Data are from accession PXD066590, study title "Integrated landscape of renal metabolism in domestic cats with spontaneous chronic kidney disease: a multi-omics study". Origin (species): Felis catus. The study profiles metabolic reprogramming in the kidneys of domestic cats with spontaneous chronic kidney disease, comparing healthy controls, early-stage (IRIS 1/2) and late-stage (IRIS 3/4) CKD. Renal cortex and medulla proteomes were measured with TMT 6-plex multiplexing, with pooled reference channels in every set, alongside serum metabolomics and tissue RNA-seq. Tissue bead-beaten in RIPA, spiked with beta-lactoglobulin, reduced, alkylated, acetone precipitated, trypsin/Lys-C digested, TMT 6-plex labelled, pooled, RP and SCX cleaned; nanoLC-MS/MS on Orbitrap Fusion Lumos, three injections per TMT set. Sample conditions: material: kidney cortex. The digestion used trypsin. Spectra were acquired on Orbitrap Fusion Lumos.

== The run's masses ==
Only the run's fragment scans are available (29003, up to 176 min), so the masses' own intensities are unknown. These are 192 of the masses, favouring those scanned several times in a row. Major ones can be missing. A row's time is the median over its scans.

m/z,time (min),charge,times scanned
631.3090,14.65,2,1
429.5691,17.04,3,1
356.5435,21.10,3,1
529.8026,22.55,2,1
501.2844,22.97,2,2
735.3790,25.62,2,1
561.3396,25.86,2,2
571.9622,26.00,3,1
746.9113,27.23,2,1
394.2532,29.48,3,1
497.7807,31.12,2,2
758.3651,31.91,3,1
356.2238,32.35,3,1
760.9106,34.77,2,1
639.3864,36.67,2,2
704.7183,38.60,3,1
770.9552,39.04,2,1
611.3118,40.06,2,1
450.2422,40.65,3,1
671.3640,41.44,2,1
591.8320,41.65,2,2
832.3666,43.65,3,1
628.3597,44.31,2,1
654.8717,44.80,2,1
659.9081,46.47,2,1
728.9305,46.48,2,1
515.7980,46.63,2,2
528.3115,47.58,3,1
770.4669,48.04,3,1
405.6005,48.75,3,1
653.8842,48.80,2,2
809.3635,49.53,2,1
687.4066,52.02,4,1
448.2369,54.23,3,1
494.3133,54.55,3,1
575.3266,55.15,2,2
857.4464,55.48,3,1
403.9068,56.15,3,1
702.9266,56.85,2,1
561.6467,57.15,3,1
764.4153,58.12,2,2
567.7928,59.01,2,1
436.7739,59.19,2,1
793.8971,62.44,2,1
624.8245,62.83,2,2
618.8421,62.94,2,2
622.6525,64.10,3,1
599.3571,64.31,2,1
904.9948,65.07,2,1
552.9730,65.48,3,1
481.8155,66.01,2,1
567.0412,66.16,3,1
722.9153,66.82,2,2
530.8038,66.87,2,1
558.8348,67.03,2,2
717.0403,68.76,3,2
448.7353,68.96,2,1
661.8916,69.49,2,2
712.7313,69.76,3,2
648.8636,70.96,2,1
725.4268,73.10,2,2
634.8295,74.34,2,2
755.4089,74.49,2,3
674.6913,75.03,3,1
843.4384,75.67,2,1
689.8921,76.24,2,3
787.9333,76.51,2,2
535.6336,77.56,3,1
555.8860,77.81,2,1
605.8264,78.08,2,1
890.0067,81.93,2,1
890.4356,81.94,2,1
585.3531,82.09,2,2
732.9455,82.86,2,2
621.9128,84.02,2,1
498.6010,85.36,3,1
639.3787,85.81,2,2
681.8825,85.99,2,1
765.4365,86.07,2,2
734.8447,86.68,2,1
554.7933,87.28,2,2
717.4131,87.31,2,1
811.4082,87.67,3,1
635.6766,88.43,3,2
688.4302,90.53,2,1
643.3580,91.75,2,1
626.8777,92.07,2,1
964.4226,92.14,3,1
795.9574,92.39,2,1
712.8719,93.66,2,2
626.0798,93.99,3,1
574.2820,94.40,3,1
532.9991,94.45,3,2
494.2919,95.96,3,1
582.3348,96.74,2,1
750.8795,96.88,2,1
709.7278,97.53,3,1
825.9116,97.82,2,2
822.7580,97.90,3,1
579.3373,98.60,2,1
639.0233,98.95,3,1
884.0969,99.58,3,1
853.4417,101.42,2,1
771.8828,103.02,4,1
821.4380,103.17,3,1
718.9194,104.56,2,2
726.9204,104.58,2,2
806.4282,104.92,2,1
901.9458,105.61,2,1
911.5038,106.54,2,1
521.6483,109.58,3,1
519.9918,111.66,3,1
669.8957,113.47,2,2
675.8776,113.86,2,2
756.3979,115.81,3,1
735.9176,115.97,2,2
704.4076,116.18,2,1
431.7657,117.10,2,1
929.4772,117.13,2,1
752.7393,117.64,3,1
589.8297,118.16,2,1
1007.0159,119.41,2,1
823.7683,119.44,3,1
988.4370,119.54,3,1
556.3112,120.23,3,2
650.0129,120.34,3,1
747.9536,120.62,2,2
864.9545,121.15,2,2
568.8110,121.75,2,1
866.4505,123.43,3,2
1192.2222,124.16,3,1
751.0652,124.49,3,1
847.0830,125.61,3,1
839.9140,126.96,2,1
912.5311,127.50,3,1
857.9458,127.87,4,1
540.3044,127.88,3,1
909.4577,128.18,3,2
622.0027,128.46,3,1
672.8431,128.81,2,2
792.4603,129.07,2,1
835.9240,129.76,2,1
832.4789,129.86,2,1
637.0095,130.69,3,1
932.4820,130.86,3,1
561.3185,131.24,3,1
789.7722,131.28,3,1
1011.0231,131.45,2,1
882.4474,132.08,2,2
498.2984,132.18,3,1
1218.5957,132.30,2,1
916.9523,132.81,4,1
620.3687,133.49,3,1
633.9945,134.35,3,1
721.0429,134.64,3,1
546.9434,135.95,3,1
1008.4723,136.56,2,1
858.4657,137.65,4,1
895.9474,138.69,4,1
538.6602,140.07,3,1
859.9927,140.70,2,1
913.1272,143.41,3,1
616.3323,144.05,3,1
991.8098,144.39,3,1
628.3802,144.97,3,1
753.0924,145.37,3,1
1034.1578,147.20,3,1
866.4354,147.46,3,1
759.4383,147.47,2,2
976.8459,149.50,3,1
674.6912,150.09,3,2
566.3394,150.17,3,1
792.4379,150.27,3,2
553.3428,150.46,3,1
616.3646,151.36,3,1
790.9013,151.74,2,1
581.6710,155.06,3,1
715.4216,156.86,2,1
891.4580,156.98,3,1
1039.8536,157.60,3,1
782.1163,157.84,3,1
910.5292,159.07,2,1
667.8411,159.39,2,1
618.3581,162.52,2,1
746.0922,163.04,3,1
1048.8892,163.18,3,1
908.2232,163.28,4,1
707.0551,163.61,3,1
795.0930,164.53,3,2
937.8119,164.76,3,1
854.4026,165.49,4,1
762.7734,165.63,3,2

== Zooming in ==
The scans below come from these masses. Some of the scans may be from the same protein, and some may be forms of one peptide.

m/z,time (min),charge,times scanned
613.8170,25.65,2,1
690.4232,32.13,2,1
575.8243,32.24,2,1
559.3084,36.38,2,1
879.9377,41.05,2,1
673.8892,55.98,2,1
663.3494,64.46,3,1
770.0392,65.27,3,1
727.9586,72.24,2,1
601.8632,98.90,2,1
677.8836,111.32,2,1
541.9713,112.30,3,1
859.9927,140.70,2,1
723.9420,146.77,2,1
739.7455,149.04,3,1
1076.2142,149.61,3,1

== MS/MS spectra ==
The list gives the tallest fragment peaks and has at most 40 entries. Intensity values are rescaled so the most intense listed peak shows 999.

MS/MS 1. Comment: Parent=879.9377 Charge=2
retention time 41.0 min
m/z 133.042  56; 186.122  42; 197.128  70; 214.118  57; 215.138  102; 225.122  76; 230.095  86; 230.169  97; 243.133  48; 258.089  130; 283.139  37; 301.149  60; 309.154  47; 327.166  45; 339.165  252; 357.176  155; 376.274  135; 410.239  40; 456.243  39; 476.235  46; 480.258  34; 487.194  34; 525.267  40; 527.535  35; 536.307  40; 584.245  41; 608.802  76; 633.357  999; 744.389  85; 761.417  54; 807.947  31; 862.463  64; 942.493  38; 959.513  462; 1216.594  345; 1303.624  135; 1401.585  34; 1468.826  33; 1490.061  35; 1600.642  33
Peptide candidates:
- ELNVSPC[+57.0215]PTQPC[+57.0215]K[+229.1629], 0.99
Interpreted peaks:
m/z 133.042  56 immonium C(cam); 186.122  42 internal NV-28; 197.128  70 ?; 214.118  57 internal NV; 215.138  102 a2; 225.122  76 b2-18; 230.095  86 internal PC[+57.0215]-28; 230.169  97 tag ion; 243.133  48 b2; 258.089  130 internal PC[+57.0215]; 283.139  37 internal NVS-18; 301.149  60 internal NVS; 309.154  47 internal PTQ-18; 327.166  45 internal PTQ; 339.165  252 b3-18; 357.176  155 b3; 376.274  135 y1; 410.239  40 ?; 456.243  39 b4; 476.235  46 ?; 480.258  34 y6^2; 487.194  34 internal C[+57.0215]PTQ; 525.267  40 b5-18; 527.535  35 ?; 536.307  40 y2; 584.245  41 internal PC[+57.0215]PTQ; 608.802  76 y8^2; 633.357  999 y3; 744.389  85 y4-17; 761.417  54 y4; 807.947  31 ?; 862.463  64 y5; 942.493  38 y6-17; 959.513  462 y6; 1216.594  345 y8; 1303.624  135 y9; 1401.585  34 ?; 1468.826  33 ?; 1490.061  35 ?; 1600.642  33 ?

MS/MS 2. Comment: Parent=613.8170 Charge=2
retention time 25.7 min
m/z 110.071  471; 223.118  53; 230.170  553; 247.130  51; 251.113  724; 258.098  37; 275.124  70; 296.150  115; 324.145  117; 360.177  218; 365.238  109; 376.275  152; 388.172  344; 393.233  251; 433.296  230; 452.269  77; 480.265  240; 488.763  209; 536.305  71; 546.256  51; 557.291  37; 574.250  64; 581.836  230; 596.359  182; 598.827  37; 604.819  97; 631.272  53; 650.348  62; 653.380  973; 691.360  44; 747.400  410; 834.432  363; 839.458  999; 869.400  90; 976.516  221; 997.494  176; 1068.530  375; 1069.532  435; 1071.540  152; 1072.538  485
Peptide candidates:
- [+42.0106]-AHHWGYGK[+229.1629], 0.99
Interpreted peaks:
m/z 110.071  471 immonium H; 223.118  53 a2; 230.170  553 tag ion; 247.130  51 internal HH-28; 251.113  724 b2; 258.098  37 ?; 275.124  70 internal HH; 296.150  115 internal HW-28; 324.145  117 internal HW; 360.177  218 a3; 365.238  109 ?; 376.275  152 y1; 388.172  344 b3; 393.233  251 ?; 433.296  230 y2; 452.269  77 ?; 480.265  240 ?; 488.763  209 y6^2; 536.305  71 ?; 546.256  51 a4; 557.291  37 y7^2; 574.250  64 b4; 581.836  230 ?; 596.359  182 y3; 598.827  37 ?; 604.819  97 ?; 631.272  53 b5; 650.348  62 ?; 653.380  973 y4; 691.360  44 ?; 747.400  410 ?; 834.432  363 ?; 839.458  999 y5; 869.400  90 ?; 976.516  221 y6; 997.494  176 ?; 1068.530  375 ?; 1069.532  435 ?; 1071.540  152 ?; 1072.538  485 ?

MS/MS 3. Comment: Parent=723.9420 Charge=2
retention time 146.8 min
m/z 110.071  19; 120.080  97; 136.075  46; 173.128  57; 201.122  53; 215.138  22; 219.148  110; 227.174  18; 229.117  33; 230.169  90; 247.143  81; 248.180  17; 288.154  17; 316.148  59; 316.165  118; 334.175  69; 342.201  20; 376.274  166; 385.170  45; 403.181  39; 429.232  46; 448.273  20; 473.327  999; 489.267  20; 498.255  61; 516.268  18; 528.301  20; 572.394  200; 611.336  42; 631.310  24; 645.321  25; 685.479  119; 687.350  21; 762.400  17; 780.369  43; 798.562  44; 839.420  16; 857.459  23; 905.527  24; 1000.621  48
Peptide candidates:
- FVSISDLLVPK[+229.1629], 0.99
Interpreted peaks:
m/z 110.071  19 ?; 120.080  97 immonium F; 136.075  46 ?; 173.128  57 internal SI-28; 201.122  53 internal SI; 215.138  22 ?; 219.148  110 a2; 227.174  18 internal LL; 229.117  33 internal DL; 230.169  90 tag ion; 247.143  81 b2; 248.180  17 ?; 288.154  17 internal SIS; 316.148  59 internal ISD; 316.165  118 b3-18; 334.175  69 b3; 342.201  20 internal DLL; 376.274  166 y1; 385.170  45 ?; 403.181  39 internal SISD; 429.232  46 internal ISDL; 448.273  20 ?; 473.327  999 y2; 489.267  20 ?; 498.255  61 ?; 516.268  18 ?; 528.301  20 ?; 572.394  200 y3; 611.336  42 ?; 631.310  24 b6-18; 645.321  25 ?; 685.479  119 y4; 687.350  21 ?; 762.400  17 b7; 780.369  43 ?; 798.562  44 y5; 839.420  16 ?; 857.459  23 ?; 905.527  24 ?; 1000.621  48 y7

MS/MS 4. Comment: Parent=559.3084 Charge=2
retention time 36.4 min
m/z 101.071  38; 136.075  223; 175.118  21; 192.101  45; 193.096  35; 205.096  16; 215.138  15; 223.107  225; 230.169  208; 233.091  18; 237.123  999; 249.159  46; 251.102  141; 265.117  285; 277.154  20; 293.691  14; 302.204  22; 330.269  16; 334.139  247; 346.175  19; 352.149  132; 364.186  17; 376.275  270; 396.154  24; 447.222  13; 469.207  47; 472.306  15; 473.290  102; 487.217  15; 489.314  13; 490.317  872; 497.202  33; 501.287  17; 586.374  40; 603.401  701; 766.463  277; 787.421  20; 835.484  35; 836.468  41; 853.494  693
Peptide candidates:
- TYSYLNK[+229.1629], 0.99
Interpreted peaks:
m/z 101.071  38 ?; 136.075  223 immonium Y; 175.118  21 ?; 192.101  45 ?; 193.096  35 ?; 205.096  16 ?; 215.138  15 ?; 223.107  225 internal YS-28; 230.169  208 tag ion; 233.091  18 internal YS-18; 237.123  999 a2; 249.159  46 internal YL-28; 251.102  141 internal YS; 265.117  285 b2; 277.154  20 internal YL; 293.691  14 ?; 302.204  22 ?; 330.269  16 ?; 334.139  247 b3-18; 346.175  19 internal SYL-18; 352.149  132 b3; 364.186  17 internal SYL; 376.275  270 y1; 396.154  24 ?; 447.222  13 ?; 469.207  47 ?; 472.306  15 y2-18; 473.290  102 y2-17; 487.217  15 ?; 489.314  13 ?; 490.317  872 y2; 497.202  33 b4-18; 501.287  17 ?; 586.374  40 y3-17; 603.401  701 y3; 766.463  277 y4; 787.421  20 ?; 835.484  35 y5-18; 836.468  41 y5-17; 853.494  693 y5

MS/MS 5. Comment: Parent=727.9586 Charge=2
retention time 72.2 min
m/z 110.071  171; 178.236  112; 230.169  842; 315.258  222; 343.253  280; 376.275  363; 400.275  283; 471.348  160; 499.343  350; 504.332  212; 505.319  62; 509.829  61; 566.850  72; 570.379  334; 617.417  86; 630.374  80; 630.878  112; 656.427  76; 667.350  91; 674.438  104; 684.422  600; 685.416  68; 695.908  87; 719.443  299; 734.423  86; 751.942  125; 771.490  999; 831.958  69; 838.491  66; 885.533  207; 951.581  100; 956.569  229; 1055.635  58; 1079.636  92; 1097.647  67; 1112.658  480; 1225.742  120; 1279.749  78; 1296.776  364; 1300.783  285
Peptide candidates:
- [+229.1629]-IGVANPGLQK[+229.1629], 0.99
Interpreted peaks:
m/z 110.071  171 ?; 178.236  112 ?; 230.169  842 tag ion; 315.258  222 a1; 343.253  280 b1; 376.275  363 y1; 400.275  283 b2; 471.348  160 a3; 499.343  350 b3; 504.332  212 y2; 505.319  62 ?; 509.829  61 ?; 566.850  72 ?; 570.379  334 b4; 617.417  86 y3; 630.374  80 ?; 630.878  112 ?; 656.427  76 y4-18; 667.350  91 ?; 674.438  104 y4; 684.422  600 b5; 685.416  68 ?; 695.908  87 ?; 719.443  299 precursor-17^2; 734.423  86 ?; 751.942  125 ?; 771.490  999 y5; 831.958  69 ?; 838.491  66 b7; 885.533  207 y6; 951.581  100 b8; 956.569  229 y7; 1055.635  58 y8; 1079.636  92 b9; 1097.647  67 ?; 1112.658  480 y9; 1225.742  120 ?; 1279.749  78 ?; 1296.776  364 ?; 1300.783  285 ?

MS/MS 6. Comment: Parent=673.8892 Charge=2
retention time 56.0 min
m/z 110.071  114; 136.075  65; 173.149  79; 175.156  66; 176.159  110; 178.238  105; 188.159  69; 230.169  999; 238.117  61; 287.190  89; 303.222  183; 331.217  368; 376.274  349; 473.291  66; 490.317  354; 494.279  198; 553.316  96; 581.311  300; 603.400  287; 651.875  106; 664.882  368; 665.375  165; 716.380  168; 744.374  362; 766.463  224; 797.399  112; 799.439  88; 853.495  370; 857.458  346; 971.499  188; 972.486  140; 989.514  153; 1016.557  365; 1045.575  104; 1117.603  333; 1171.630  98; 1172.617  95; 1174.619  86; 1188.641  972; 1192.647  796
Relative to scan 4, the neutral mass is about 229.16 Da heavier. Recurring here: scan 4's y1, y2, y3, y4 and y5. Moved by the same mass: scan 4's b2 to 494.28, b3 to 581.31.
Peptide candidates:
- [+229.1629]-TYSYLNK[+229.1629], 0.99
Interpreted peaks:
m/z 110.071  114 ?; 136.075  65 immonium Y; 173.149  79 ?; 175.156  66 ?; 176.159  110 ?; 178.238  105 ?; 188.159  69 ?; 230.169  999 tag ion; 238.117  61 ?; 287.190  89 ?; 303.222  183 a1; 331.217  368 b1; 376.274  349 y1; 473.291  66 y2-17; 490.317  354 y2; 494.279  198 b2; 553.316  96 a3; 581.311  300 b3; 603.400  287 y3; 651.875  106 ?; 664.882  368 precursor-18^2; 665.375  165 precursor-17^2; 716.380  168 a4; 744.374  362 b4; 766.463  224 y4; 797.399  112 ?; 799.439  88 ?; 853.495  370 y5; 857.458  346 b5; 971.499  188 b6; 972.486  140 ?; 989.514  153 ?; 1016.557  365 y6; 1045.575  104 ?; 1117.603  333 ?; 1171.630  98 ?; 1172.617  95 ?; 1174.619  86 ?; 1188.641  972 ?; 1192.647  796 ?

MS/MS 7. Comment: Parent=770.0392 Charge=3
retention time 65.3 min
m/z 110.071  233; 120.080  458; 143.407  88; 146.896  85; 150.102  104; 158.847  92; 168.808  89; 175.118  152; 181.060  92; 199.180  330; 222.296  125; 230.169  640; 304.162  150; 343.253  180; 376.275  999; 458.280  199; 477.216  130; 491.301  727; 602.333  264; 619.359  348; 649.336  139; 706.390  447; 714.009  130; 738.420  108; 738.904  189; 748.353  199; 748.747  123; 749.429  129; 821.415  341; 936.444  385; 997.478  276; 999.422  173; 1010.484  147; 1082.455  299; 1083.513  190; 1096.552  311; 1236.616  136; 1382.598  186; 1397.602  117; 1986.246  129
Peptide candidates:
- IINNGHSFNVEFDDSQDK[+229.1629], 0.99
Interpreted peaks:
m/z 110.071  233 immonium H; 120.080  458 immonium F; 143.407  88 ?; 146.896  85 ?; 150.102  104 ?; 158.847  92 ?; 168.808  89 ?; 175.118  152 ?; 181.060  92 ?; 199.180  330 a2; 222.296  125 ?; 230.169  640 tag ion; 304.162  150 ?; 343.253  180 ?; 376.275  999 y1; 458.280  199 ?; 477.216  130 ?; 491.301  727 y2; 602.333  264 y3-17; 619.359  348 y3; 649.336  139 b6; 706.390  447 y4; 714.009  130 ?; 738.420  108 ?; 738.904  189 ?; 748.353  199 ?; 748.747  123 ?; 749.429  129 ?; 821.415  341 y5; 936.444  385 y6; 997.478  276 b9; 999.422  173 ?; 1010.484  147 ?; 1082.455  299 ?; 1083.513  190 y7; 1096.552  311 b10; 1236.616  136 ?; 1382.598  186 ?; 1397.602  117 ?; 1986.246  129 ?

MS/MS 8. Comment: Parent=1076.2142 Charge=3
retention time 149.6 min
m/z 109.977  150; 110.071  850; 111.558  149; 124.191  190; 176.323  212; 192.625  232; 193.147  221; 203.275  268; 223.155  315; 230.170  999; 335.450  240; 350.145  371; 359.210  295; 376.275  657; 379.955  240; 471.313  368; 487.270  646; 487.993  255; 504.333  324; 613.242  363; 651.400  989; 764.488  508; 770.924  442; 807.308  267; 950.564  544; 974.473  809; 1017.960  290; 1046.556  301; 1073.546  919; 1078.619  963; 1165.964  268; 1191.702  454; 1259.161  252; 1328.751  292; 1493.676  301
Peptide candidates:
- [+229.1629]-EQPFGEGVPLDGDDPDHIQWIFQK[+229.1629] via the M+1 peak, 0.99
Interpreted peaks:
m/z 109.977  150 ?; 110.071  850 immonium H; 111.558  149 ?; 124.191  190 ?; 176.323  212 ?; 192.625  232 ?; 193.147  221 ?; 203.275  268 ?; 223.155  315 ?; 230.170  999 tag ion; 335.450  240 ?; 350.145  371 internal PDH; 359.210  295 b1; 376.275  657 y1; 379.955  240 ?; 471.313  368 ?; 487.270  646 b2; 487.993  255 ?; 504.333  324 y2; 613.242  363 internal PLDGDD; 651.400  989 y3; 764.488  508 y4; 770.924  442 y10^2; 807.308  267 ?; 950.564  544 y5; 974.473  809 b7; 1017.960  290 b17^2; 1046.556  301 ?; 1073.546  919 b8; 1078.619  963 y6; 1165.964  268 ?; 1191.702  454 y7; 1259.161  252 ?; 1328.751  292 y8; 1493.676  301 ?

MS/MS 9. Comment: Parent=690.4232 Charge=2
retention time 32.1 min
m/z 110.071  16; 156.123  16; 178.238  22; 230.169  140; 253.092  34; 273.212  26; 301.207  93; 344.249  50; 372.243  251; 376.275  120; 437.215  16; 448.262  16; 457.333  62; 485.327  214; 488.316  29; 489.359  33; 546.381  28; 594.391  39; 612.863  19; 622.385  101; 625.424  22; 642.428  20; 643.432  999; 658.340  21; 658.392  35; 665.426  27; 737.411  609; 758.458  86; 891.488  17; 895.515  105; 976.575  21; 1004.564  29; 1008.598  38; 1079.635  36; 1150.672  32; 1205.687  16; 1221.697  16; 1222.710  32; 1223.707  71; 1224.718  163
Peptide candidates:
- [+229.1629]-AAIHDPGLK[+229.1629], 0.99
Interpreted peaks:
m/z 110.071  16 immonium H; 156.123  16 ?; 178.238  22 ?; 230.169  140 tag ion; 253.092  34 internal HD; 273.212  26 a1; 301.207  93 b1; 344.249  50 a2; 372.243  251 b2; 376.275  120 y1; 437.215  16 internal AIHD; 448.262  16 y6^2; 457.333  62 a3; 485.327  214 b3; 488.316  29 ?; 489.359  33 y2; 546.381  28 y3; 594.391  39 a4; 612.863  19 ?; 622.385  101 b4; 625.424  22 y4-18; 642.428  20 ?; 643.432  999 y4; 658.340  21 ?; 658.392  35 ?; 665.426  27 ?; 737.411  609 b5; 758.458  86 y5; 891.488  17 b7; 895.515  105 y6; 976.575  21 a8; 1004.564  29 b8; 1008.598  38 y7; 1079.635  36 y8; 1150.672  32 ?; 1205.687  16 ?; 1221.697  16 ?; 1222.710  32 ?; 1223.707  71 ?; 1224.718  163 ?

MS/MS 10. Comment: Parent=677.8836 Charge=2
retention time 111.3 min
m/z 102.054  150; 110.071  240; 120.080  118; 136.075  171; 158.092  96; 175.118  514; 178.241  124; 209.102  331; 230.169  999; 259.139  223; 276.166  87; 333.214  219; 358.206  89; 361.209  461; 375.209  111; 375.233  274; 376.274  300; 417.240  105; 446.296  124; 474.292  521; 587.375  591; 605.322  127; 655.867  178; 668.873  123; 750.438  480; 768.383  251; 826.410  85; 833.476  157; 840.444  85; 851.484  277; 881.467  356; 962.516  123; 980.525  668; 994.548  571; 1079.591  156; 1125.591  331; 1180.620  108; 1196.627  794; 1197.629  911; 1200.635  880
Peptide candidates:
- [+229.1629]-MLLYTEVTR, 0.99
Interpreted peaks:
m/z 102.054  150 immonium E; 110.071  240 ?; 120.080  118 ?; 136.075  171 immonium Y; 158.092  96 y1-17; 175.118  514 y1; 178.241  124 ?; 209.102  331 ?; 230.169  999 tag ion; 259.139  223 y2-17; 276.166  87 y2; 333.214  219 a1; 358.206  89 y3-17; 361.209  461 b1; 375.209  111 ?; 375.233  274 y3; 376.274  300 ?; 417.240  105 ?; 446.296  124 a2; 474.292  521 b2; 587.375  591 b3; 605.322  127 y5; 655.867  178 ?; 668.873  123 precursor-18^2; 750.438  480 b4; 768.383  251 y6; 826.410  85 ?; 833.476  157 b5-18; 840.444  85 ?; 851.484  277 b5; 881.467  356 y7; 962.516  123 b6-18; 980.525  668 b6; 994.548  571 y8; 1079.591  156 b7; 1125.591  331 ?; 1180.620  108 ?; 1196.627  794 ?; 1197.629  911 ?; 1200.635  880 ?

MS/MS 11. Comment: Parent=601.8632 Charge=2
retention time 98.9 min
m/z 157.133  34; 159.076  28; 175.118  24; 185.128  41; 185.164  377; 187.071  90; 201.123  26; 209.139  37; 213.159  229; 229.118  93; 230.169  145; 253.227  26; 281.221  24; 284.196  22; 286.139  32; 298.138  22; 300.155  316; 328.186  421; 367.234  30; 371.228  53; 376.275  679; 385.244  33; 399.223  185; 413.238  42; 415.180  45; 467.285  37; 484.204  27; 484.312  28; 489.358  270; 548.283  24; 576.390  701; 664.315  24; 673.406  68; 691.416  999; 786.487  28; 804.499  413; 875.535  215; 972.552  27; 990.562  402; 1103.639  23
Peptide candidates:
- VLDALDSIK[+229.1629], 0.99
Interpreted peaks:
m/z 157.133  34 internal AL-28; 159.076  28 internal DA-28; 175.118  24 ?; 185.128  41 internal AL; 185.164  377 a2; 187.071  90 internal DA; 201.123  26 internal SI; 209.139  37 ?; 213.159  229 b2; 229.118  93 internal LD; 230.169  145 tag ion; 253.227  26 ?; 281.221  24 ?; 284.196  22 ?; 286.139  32 ?; 298.138  22 ?; 300.155  316 internal LDA; 328.186  421 b3; 367.234  30 ?; 371.228  53 a4; 376.275  679 y1; 385.244  33 ?; 399.223  185 b4; 413.238  42 internal LDAL; 415.180  45 internal DALD; 467.285  37 ?; 484.204  27 ?; 484.312  28 ?; 489.358  270 y2; 548.283  24 ?; 576.390  701 y3; 664.315  24 ?; 673.406  68 y4-18; 691.416  999 y4; 786.487  28 y5-18; 804.499  413 y5; 875.535  215 y6; 972.552  27 y7-18; 990.562  402 y7; 1103.639  23 y8

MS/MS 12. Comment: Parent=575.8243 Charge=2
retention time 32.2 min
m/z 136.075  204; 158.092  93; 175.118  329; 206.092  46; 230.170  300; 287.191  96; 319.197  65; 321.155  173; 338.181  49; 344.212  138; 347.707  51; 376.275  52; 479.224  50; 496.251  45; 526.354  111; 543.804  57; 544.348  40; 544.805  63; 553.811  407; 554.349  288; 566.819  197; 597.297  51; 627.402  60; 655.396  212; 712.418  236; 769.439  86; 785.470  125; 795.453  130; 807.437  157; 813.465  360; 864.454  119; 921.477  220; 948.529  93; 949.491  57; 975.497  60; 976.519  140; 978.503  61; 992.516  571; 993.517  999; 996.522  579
Peptide candidates:
- [+229.1629]-GGPLTGTYR, 0.99
Interpreted peaks:
m/z 136.075  204 immonium Y; 158.092  93 y1-17; 175.118  329 y1; 206.092  46 ?; 230.170  300 tag ion; 287.191  96 b1; 319.197  65 ?; 321.155  173 y2-17; 338.181  49 y2; 344.212  138 b2; 347.707  51 ?; 376.275  52 ?; 479.224  50 y4-17; 496.251  45 y4; 526.354  111 a4; 543.804  57 ?; 544.348  40 ?; 544.805  63 ?; 553.811  407 ?; 554.349  288 b4; 566.819  197 precursor-18^2; 597.297  51 y5; 627.402  60 a5; 655.396  212 b5; 712.418  236 b6; 769.439  86 ?; 785.470  125 a7; 795.453  130 b7-18; 807.437  157 y7; 813.465  360 b7; 864.454  119 y8; 921.477  220 ?; 948.529  93 a8; 949.491  57 ?; 975.497  60 ?; 976.519  140 b8; 978.503  61 ?; 992.516  571 ?; 993.517  999 ?; 996.522  579 ?

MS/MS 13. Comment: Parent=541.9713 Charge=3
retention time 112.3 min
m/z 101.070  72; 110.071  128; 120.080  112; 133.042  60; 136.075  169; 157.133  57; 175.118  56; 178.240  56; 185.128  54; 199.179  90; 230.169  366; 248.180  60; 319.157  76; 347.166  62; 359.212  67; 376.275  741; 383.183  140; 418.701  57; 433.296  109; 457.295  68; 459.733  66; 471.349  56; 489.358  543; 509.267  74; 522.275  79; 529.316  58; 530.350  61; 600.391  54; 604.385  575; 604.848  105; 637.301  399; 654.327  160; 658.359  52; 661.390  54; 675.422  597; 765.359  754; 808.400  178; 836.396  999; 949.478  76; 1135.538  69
Peptide candidates:
- [+229.1629]-EYDQALADLK[+229.1629], 0.99
Interpreted peaks:
m/z 101.070  72 immonium Q; 110.071  128 ?; 120.080  112 ?; 133.042  60 ?; 136.075  169 immonium Y; 157.133  57 internal AL-28; 175.118  56 ?; 178.240  56 ?; 185.128  54 internal AL; 199.179  90 ?; 230.169  366 tag ion; 248.180  60 ?; 319.157  76 ?; 347.166  62 ?; 359.212  67 b1; 376.275  741 y1; 383.183  140 ?; 418.701  57 ?; 433.296  109 ?; 457.295  68 ?; 459.733  66 ?; 471.349  56 y2-18; 489.358  543 y2; 509.267  74 ?; 522.275  79 b2; 529.316  58 ?; 530.350  61 ?; 600.391  54 ?; 604.385  575 y3; 604.848  105 ?; 637.301  399 b3; 654.327  160 ?; 658.359  52 ?; 661.390  54 ?; 675.422  597 y4; 765.359  754 b4; 808.400  178 a5; 836.396  999 b5; 949.478  76 b6; 1135.538  69 b8

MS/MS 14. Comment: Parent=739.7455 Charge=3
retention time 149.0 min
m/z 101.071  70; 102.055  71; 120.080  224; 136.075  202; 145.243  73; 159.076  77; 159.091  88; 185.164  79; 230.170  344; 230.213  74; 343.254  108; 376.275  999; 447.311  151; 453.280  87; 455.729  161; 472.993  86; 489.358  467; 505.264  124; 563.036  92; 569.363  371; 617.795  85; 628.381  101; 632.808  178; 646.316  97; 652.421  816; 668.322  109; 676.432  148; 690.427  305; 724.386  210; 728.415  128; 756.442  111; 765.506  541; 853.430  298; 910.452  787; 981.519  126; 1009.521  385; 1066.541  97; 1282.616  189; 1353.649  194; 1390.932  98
Peptide candidates:
- [+229.1629]-LYSMEGVGTDAVIYLK[+229.1629], 0.99
Interpreted peaks:
m/z 101.071  70 ?; 102.055  71 immonium E; 120.080  224 ?; 136.075  202 immonium Y; 145.243  73 ?; 159.076  77 internal GT; 159.091  88 ?; 185.164  79 ?; 230.170  344 tag ion; 230.213  74 ?; 343.254  108 b1; 376.275  999 y1; 447.311  151 ?; 453.280  87 ?; 455.729  161 ?; 472.993  86 ?; 489.358  467 y2; 505.264  124 ?; 563.036  92 ?; 569.363  371 ?; 617.795  85 ?; 628.381  101 ?; 632.808  178 ?; 646.316  97 ?; 652.421  816 y3; 668.322  109 ?; 676.432  148 ?; 690.427  305 ?; 724.386  210 b4; 728.415  128 ?; 756.442  111 ?; 765.506  541 y4; 853.430  298 b5; 910.452  787 b6; 981.519  126 a7; 1009.521  385 b7; 1066.541  97 b8; 1282.616  189 b10; 1353.649  194 b11; 1390.932  98 ?

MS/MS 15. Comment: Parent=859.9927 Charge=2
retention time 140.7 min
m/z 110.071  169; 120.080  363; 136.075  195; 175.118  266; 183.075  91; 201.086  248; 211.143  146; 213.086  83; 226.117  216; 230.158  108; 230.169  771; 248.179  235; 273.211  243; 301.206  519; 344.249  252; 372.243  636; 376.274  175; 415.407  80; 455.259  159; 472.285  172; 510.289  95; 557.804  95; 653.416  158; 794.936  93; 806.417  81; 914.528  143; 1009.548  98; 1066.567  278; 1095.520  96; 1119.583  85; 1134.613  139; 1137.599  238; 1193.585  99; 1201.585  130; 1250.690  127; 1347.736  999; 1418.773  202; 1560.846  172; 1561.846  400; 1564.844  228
Peptide candidates:
- [+229.1629]-AAPLAGFGYGLPISR, 0.99
Interpreted peaks:
m/z 110.071  169 ?; 120.080  363 immonium F; 136.075  195 immonium Y; 175.118  266 y1; 183.075  91 ?; 201.086  248 ?; 211.143  146 internal PL; 213.086  83 ?; 226.117  216 ?; 230.158  108 ?; 230.169  771 tag ion; 248.179  235 ?; 273.211  243 a1; 301.206  519 b1; 344.249  252 a2; 372.243  636 b2; 376.274  175 ?; 415.407  80 ?; 455.259  159 y4-17; 472.285  172 y4; 510.289  95 ?; 557.804  95 ?; 653.416  158 b5; 794.936  93 ?; 806.417  81 ?; 914.528  143 b8; 1009.548  98 y9; 1066.567  278 y10; 1095.520  96 ?; 1119.583  85 y11-18; 1134.613  139 b10; 1137.599  238 y11; 1193.585  99 ?; 1201.585  130 ?; 1250.690  127 y12; 1347.736  999 y13; 1418.773  202 y14; 1560.846  172 ?; 1561.846  400 ?; 1564.844  228 ?

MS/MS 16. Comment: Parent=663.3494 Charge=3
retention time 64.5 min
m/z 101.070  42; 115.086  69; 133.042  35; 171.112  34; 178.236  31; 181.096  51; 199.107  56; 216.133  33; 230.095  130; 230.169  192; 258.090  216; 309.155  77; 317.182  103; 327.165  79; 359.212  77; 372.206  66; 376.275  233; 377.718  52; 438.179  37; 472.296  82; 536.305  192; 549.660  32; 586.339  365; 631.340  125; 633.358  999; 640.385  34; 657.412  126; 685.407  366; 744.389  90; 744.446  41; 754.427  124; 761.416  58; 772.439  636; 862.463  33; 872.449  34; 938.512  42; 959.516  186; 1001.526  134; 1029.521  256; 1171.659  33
Compared with scan 1, the neutral mass is about 229.17 Da heavier. The peaks in common include that scan's y1, y2, y3, y4, y5 and y6. Shifted by that mass: that scan's b2 to 472.30, b3 to 586.34, b4 to 685.41.
Peptide candidates:
- [+229.1629]-ELNVSPC[+57.0215]PTQPC[+57.0215]K[+229.1629], 0.99
Interpreted peaks:
m/z 101.070  42 immonium Q; 115.086  69 ?; 133.042  35 immonium C(cam); 171.112  34 internal PT-28; 178.236  31 ?; 181.096  51 internal PT-18; 199.107  56 internal PT; 216.133  33 ?; 230.095  130 internal PC[+57.0215]-28; 230.169  192 tag ion; 258.090  216 internal PC[+57.0215]; 309.155  77 internal PTQ-18; 317.182  103 y3^2; 327.165  79 internal PTQ; 359.212  77 b1; 372.206  66 ?; 376.275  233 y1; 377.718  52 ?; 438.179  37 ?; 472.296  82 b2; 536.305  192 y2; 549.660  32 ?; 586.339  365 b3; 631.340  125 ?; 633.358  999 y3; 640.385  34 ?; 657.412  126 a4; 685.407  366 b4; 744.389  90 y4-17; 744.446  41 a5; 754.427  124 b5-18; 761.416  58 y4; 772.439  636 b5; 862.463  33 y5; 872.449  34 ?; 938.512  42 ?; 959.516  186 y6; 1001.526  134 a7; 1029.521  256 b7; 1171.659  33 ?

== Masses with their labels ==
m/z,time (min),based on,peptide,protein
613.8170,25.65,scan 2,[+42.0106]-AHHWGYGK[+229.1629],CA2
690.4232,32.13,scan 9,[+229.1629]-AAIHDPGLK[+229.1629],CA2
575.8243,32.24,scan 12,[+229.1629]-GGPLTGTYR,CA2
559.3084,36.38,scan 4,TYSYLNK[+229.1629],NPC2
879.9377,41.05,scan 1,ELNVSPC[+57.0215]PTQPC[+57.0215]K[+229.1629],NPC2
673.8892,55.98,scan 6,[+229.1629]-TYSYLNK[+229.1629],NPC2
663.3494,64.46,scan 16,[+229.1629]-ELNVSPC[+57.0215]PTQPC[+57.0215]K[+229.1629],NPC2
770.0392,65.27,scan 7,IINNGHSFNVEFDDSQDK[+229.1629],CA2
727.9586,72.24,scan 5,[+229.1629]-IGVANPGLQK[+229.1629],CA2
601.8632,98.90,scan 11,VLDALDSIK[+229.1629],CA2
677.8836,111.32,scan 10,[+229.1629]-MLLYTEVTR,GDI2
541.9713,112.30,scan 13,[+229.1629]-EYDQALADLK[+229.1629],PPID
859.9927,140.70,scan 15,[+229.1629]-AAPLAGFGYGLPISR,PDK3
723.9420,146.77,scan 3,FVSISDLLVPK[+229.1629],GDI2
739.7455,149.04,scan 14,[+229.1629]-LYSMEGVGTDAVIYLK[+229.1629],PDK3
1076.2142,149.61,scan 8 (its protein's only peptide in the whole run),[+229.1629]-EQPFGEGVPLDGDDPDHIQWIFQK[+229.1629] via the M+1 peak,UBA3 (rests on one peptide)

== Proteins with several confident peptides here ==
- Scans 1, 4, 6 and 16: 2 peptides of NPC intracellular cholesterol transporter 2 (NPC2, M3X1L5). These scans cover residues 36-48 and 106-112 of its 149 residues.
- Scans 2, 5, 7, 9, 11 and 12: 6 peptides of Carbonic anhydrase (CA2, A0ABI7XXV4). These scans cover residues 2-9, 37-45, 59-76, 81-89 and 149-167 of its 260 residues.
- Scans 3 and 10: 2 peptides of Rab GDP dissociation inhibitor (GDI2, A0ABI7Y7N5). These scans cover residues 90-98 and 380-390 of its 445 residues.
- Scans 14 and 15: 2 peptides of Protein-serine/threonine kinase (PDK3, A0ABI7YB08). These scans cover residues 318-332 and 344-359 of its 415 residues.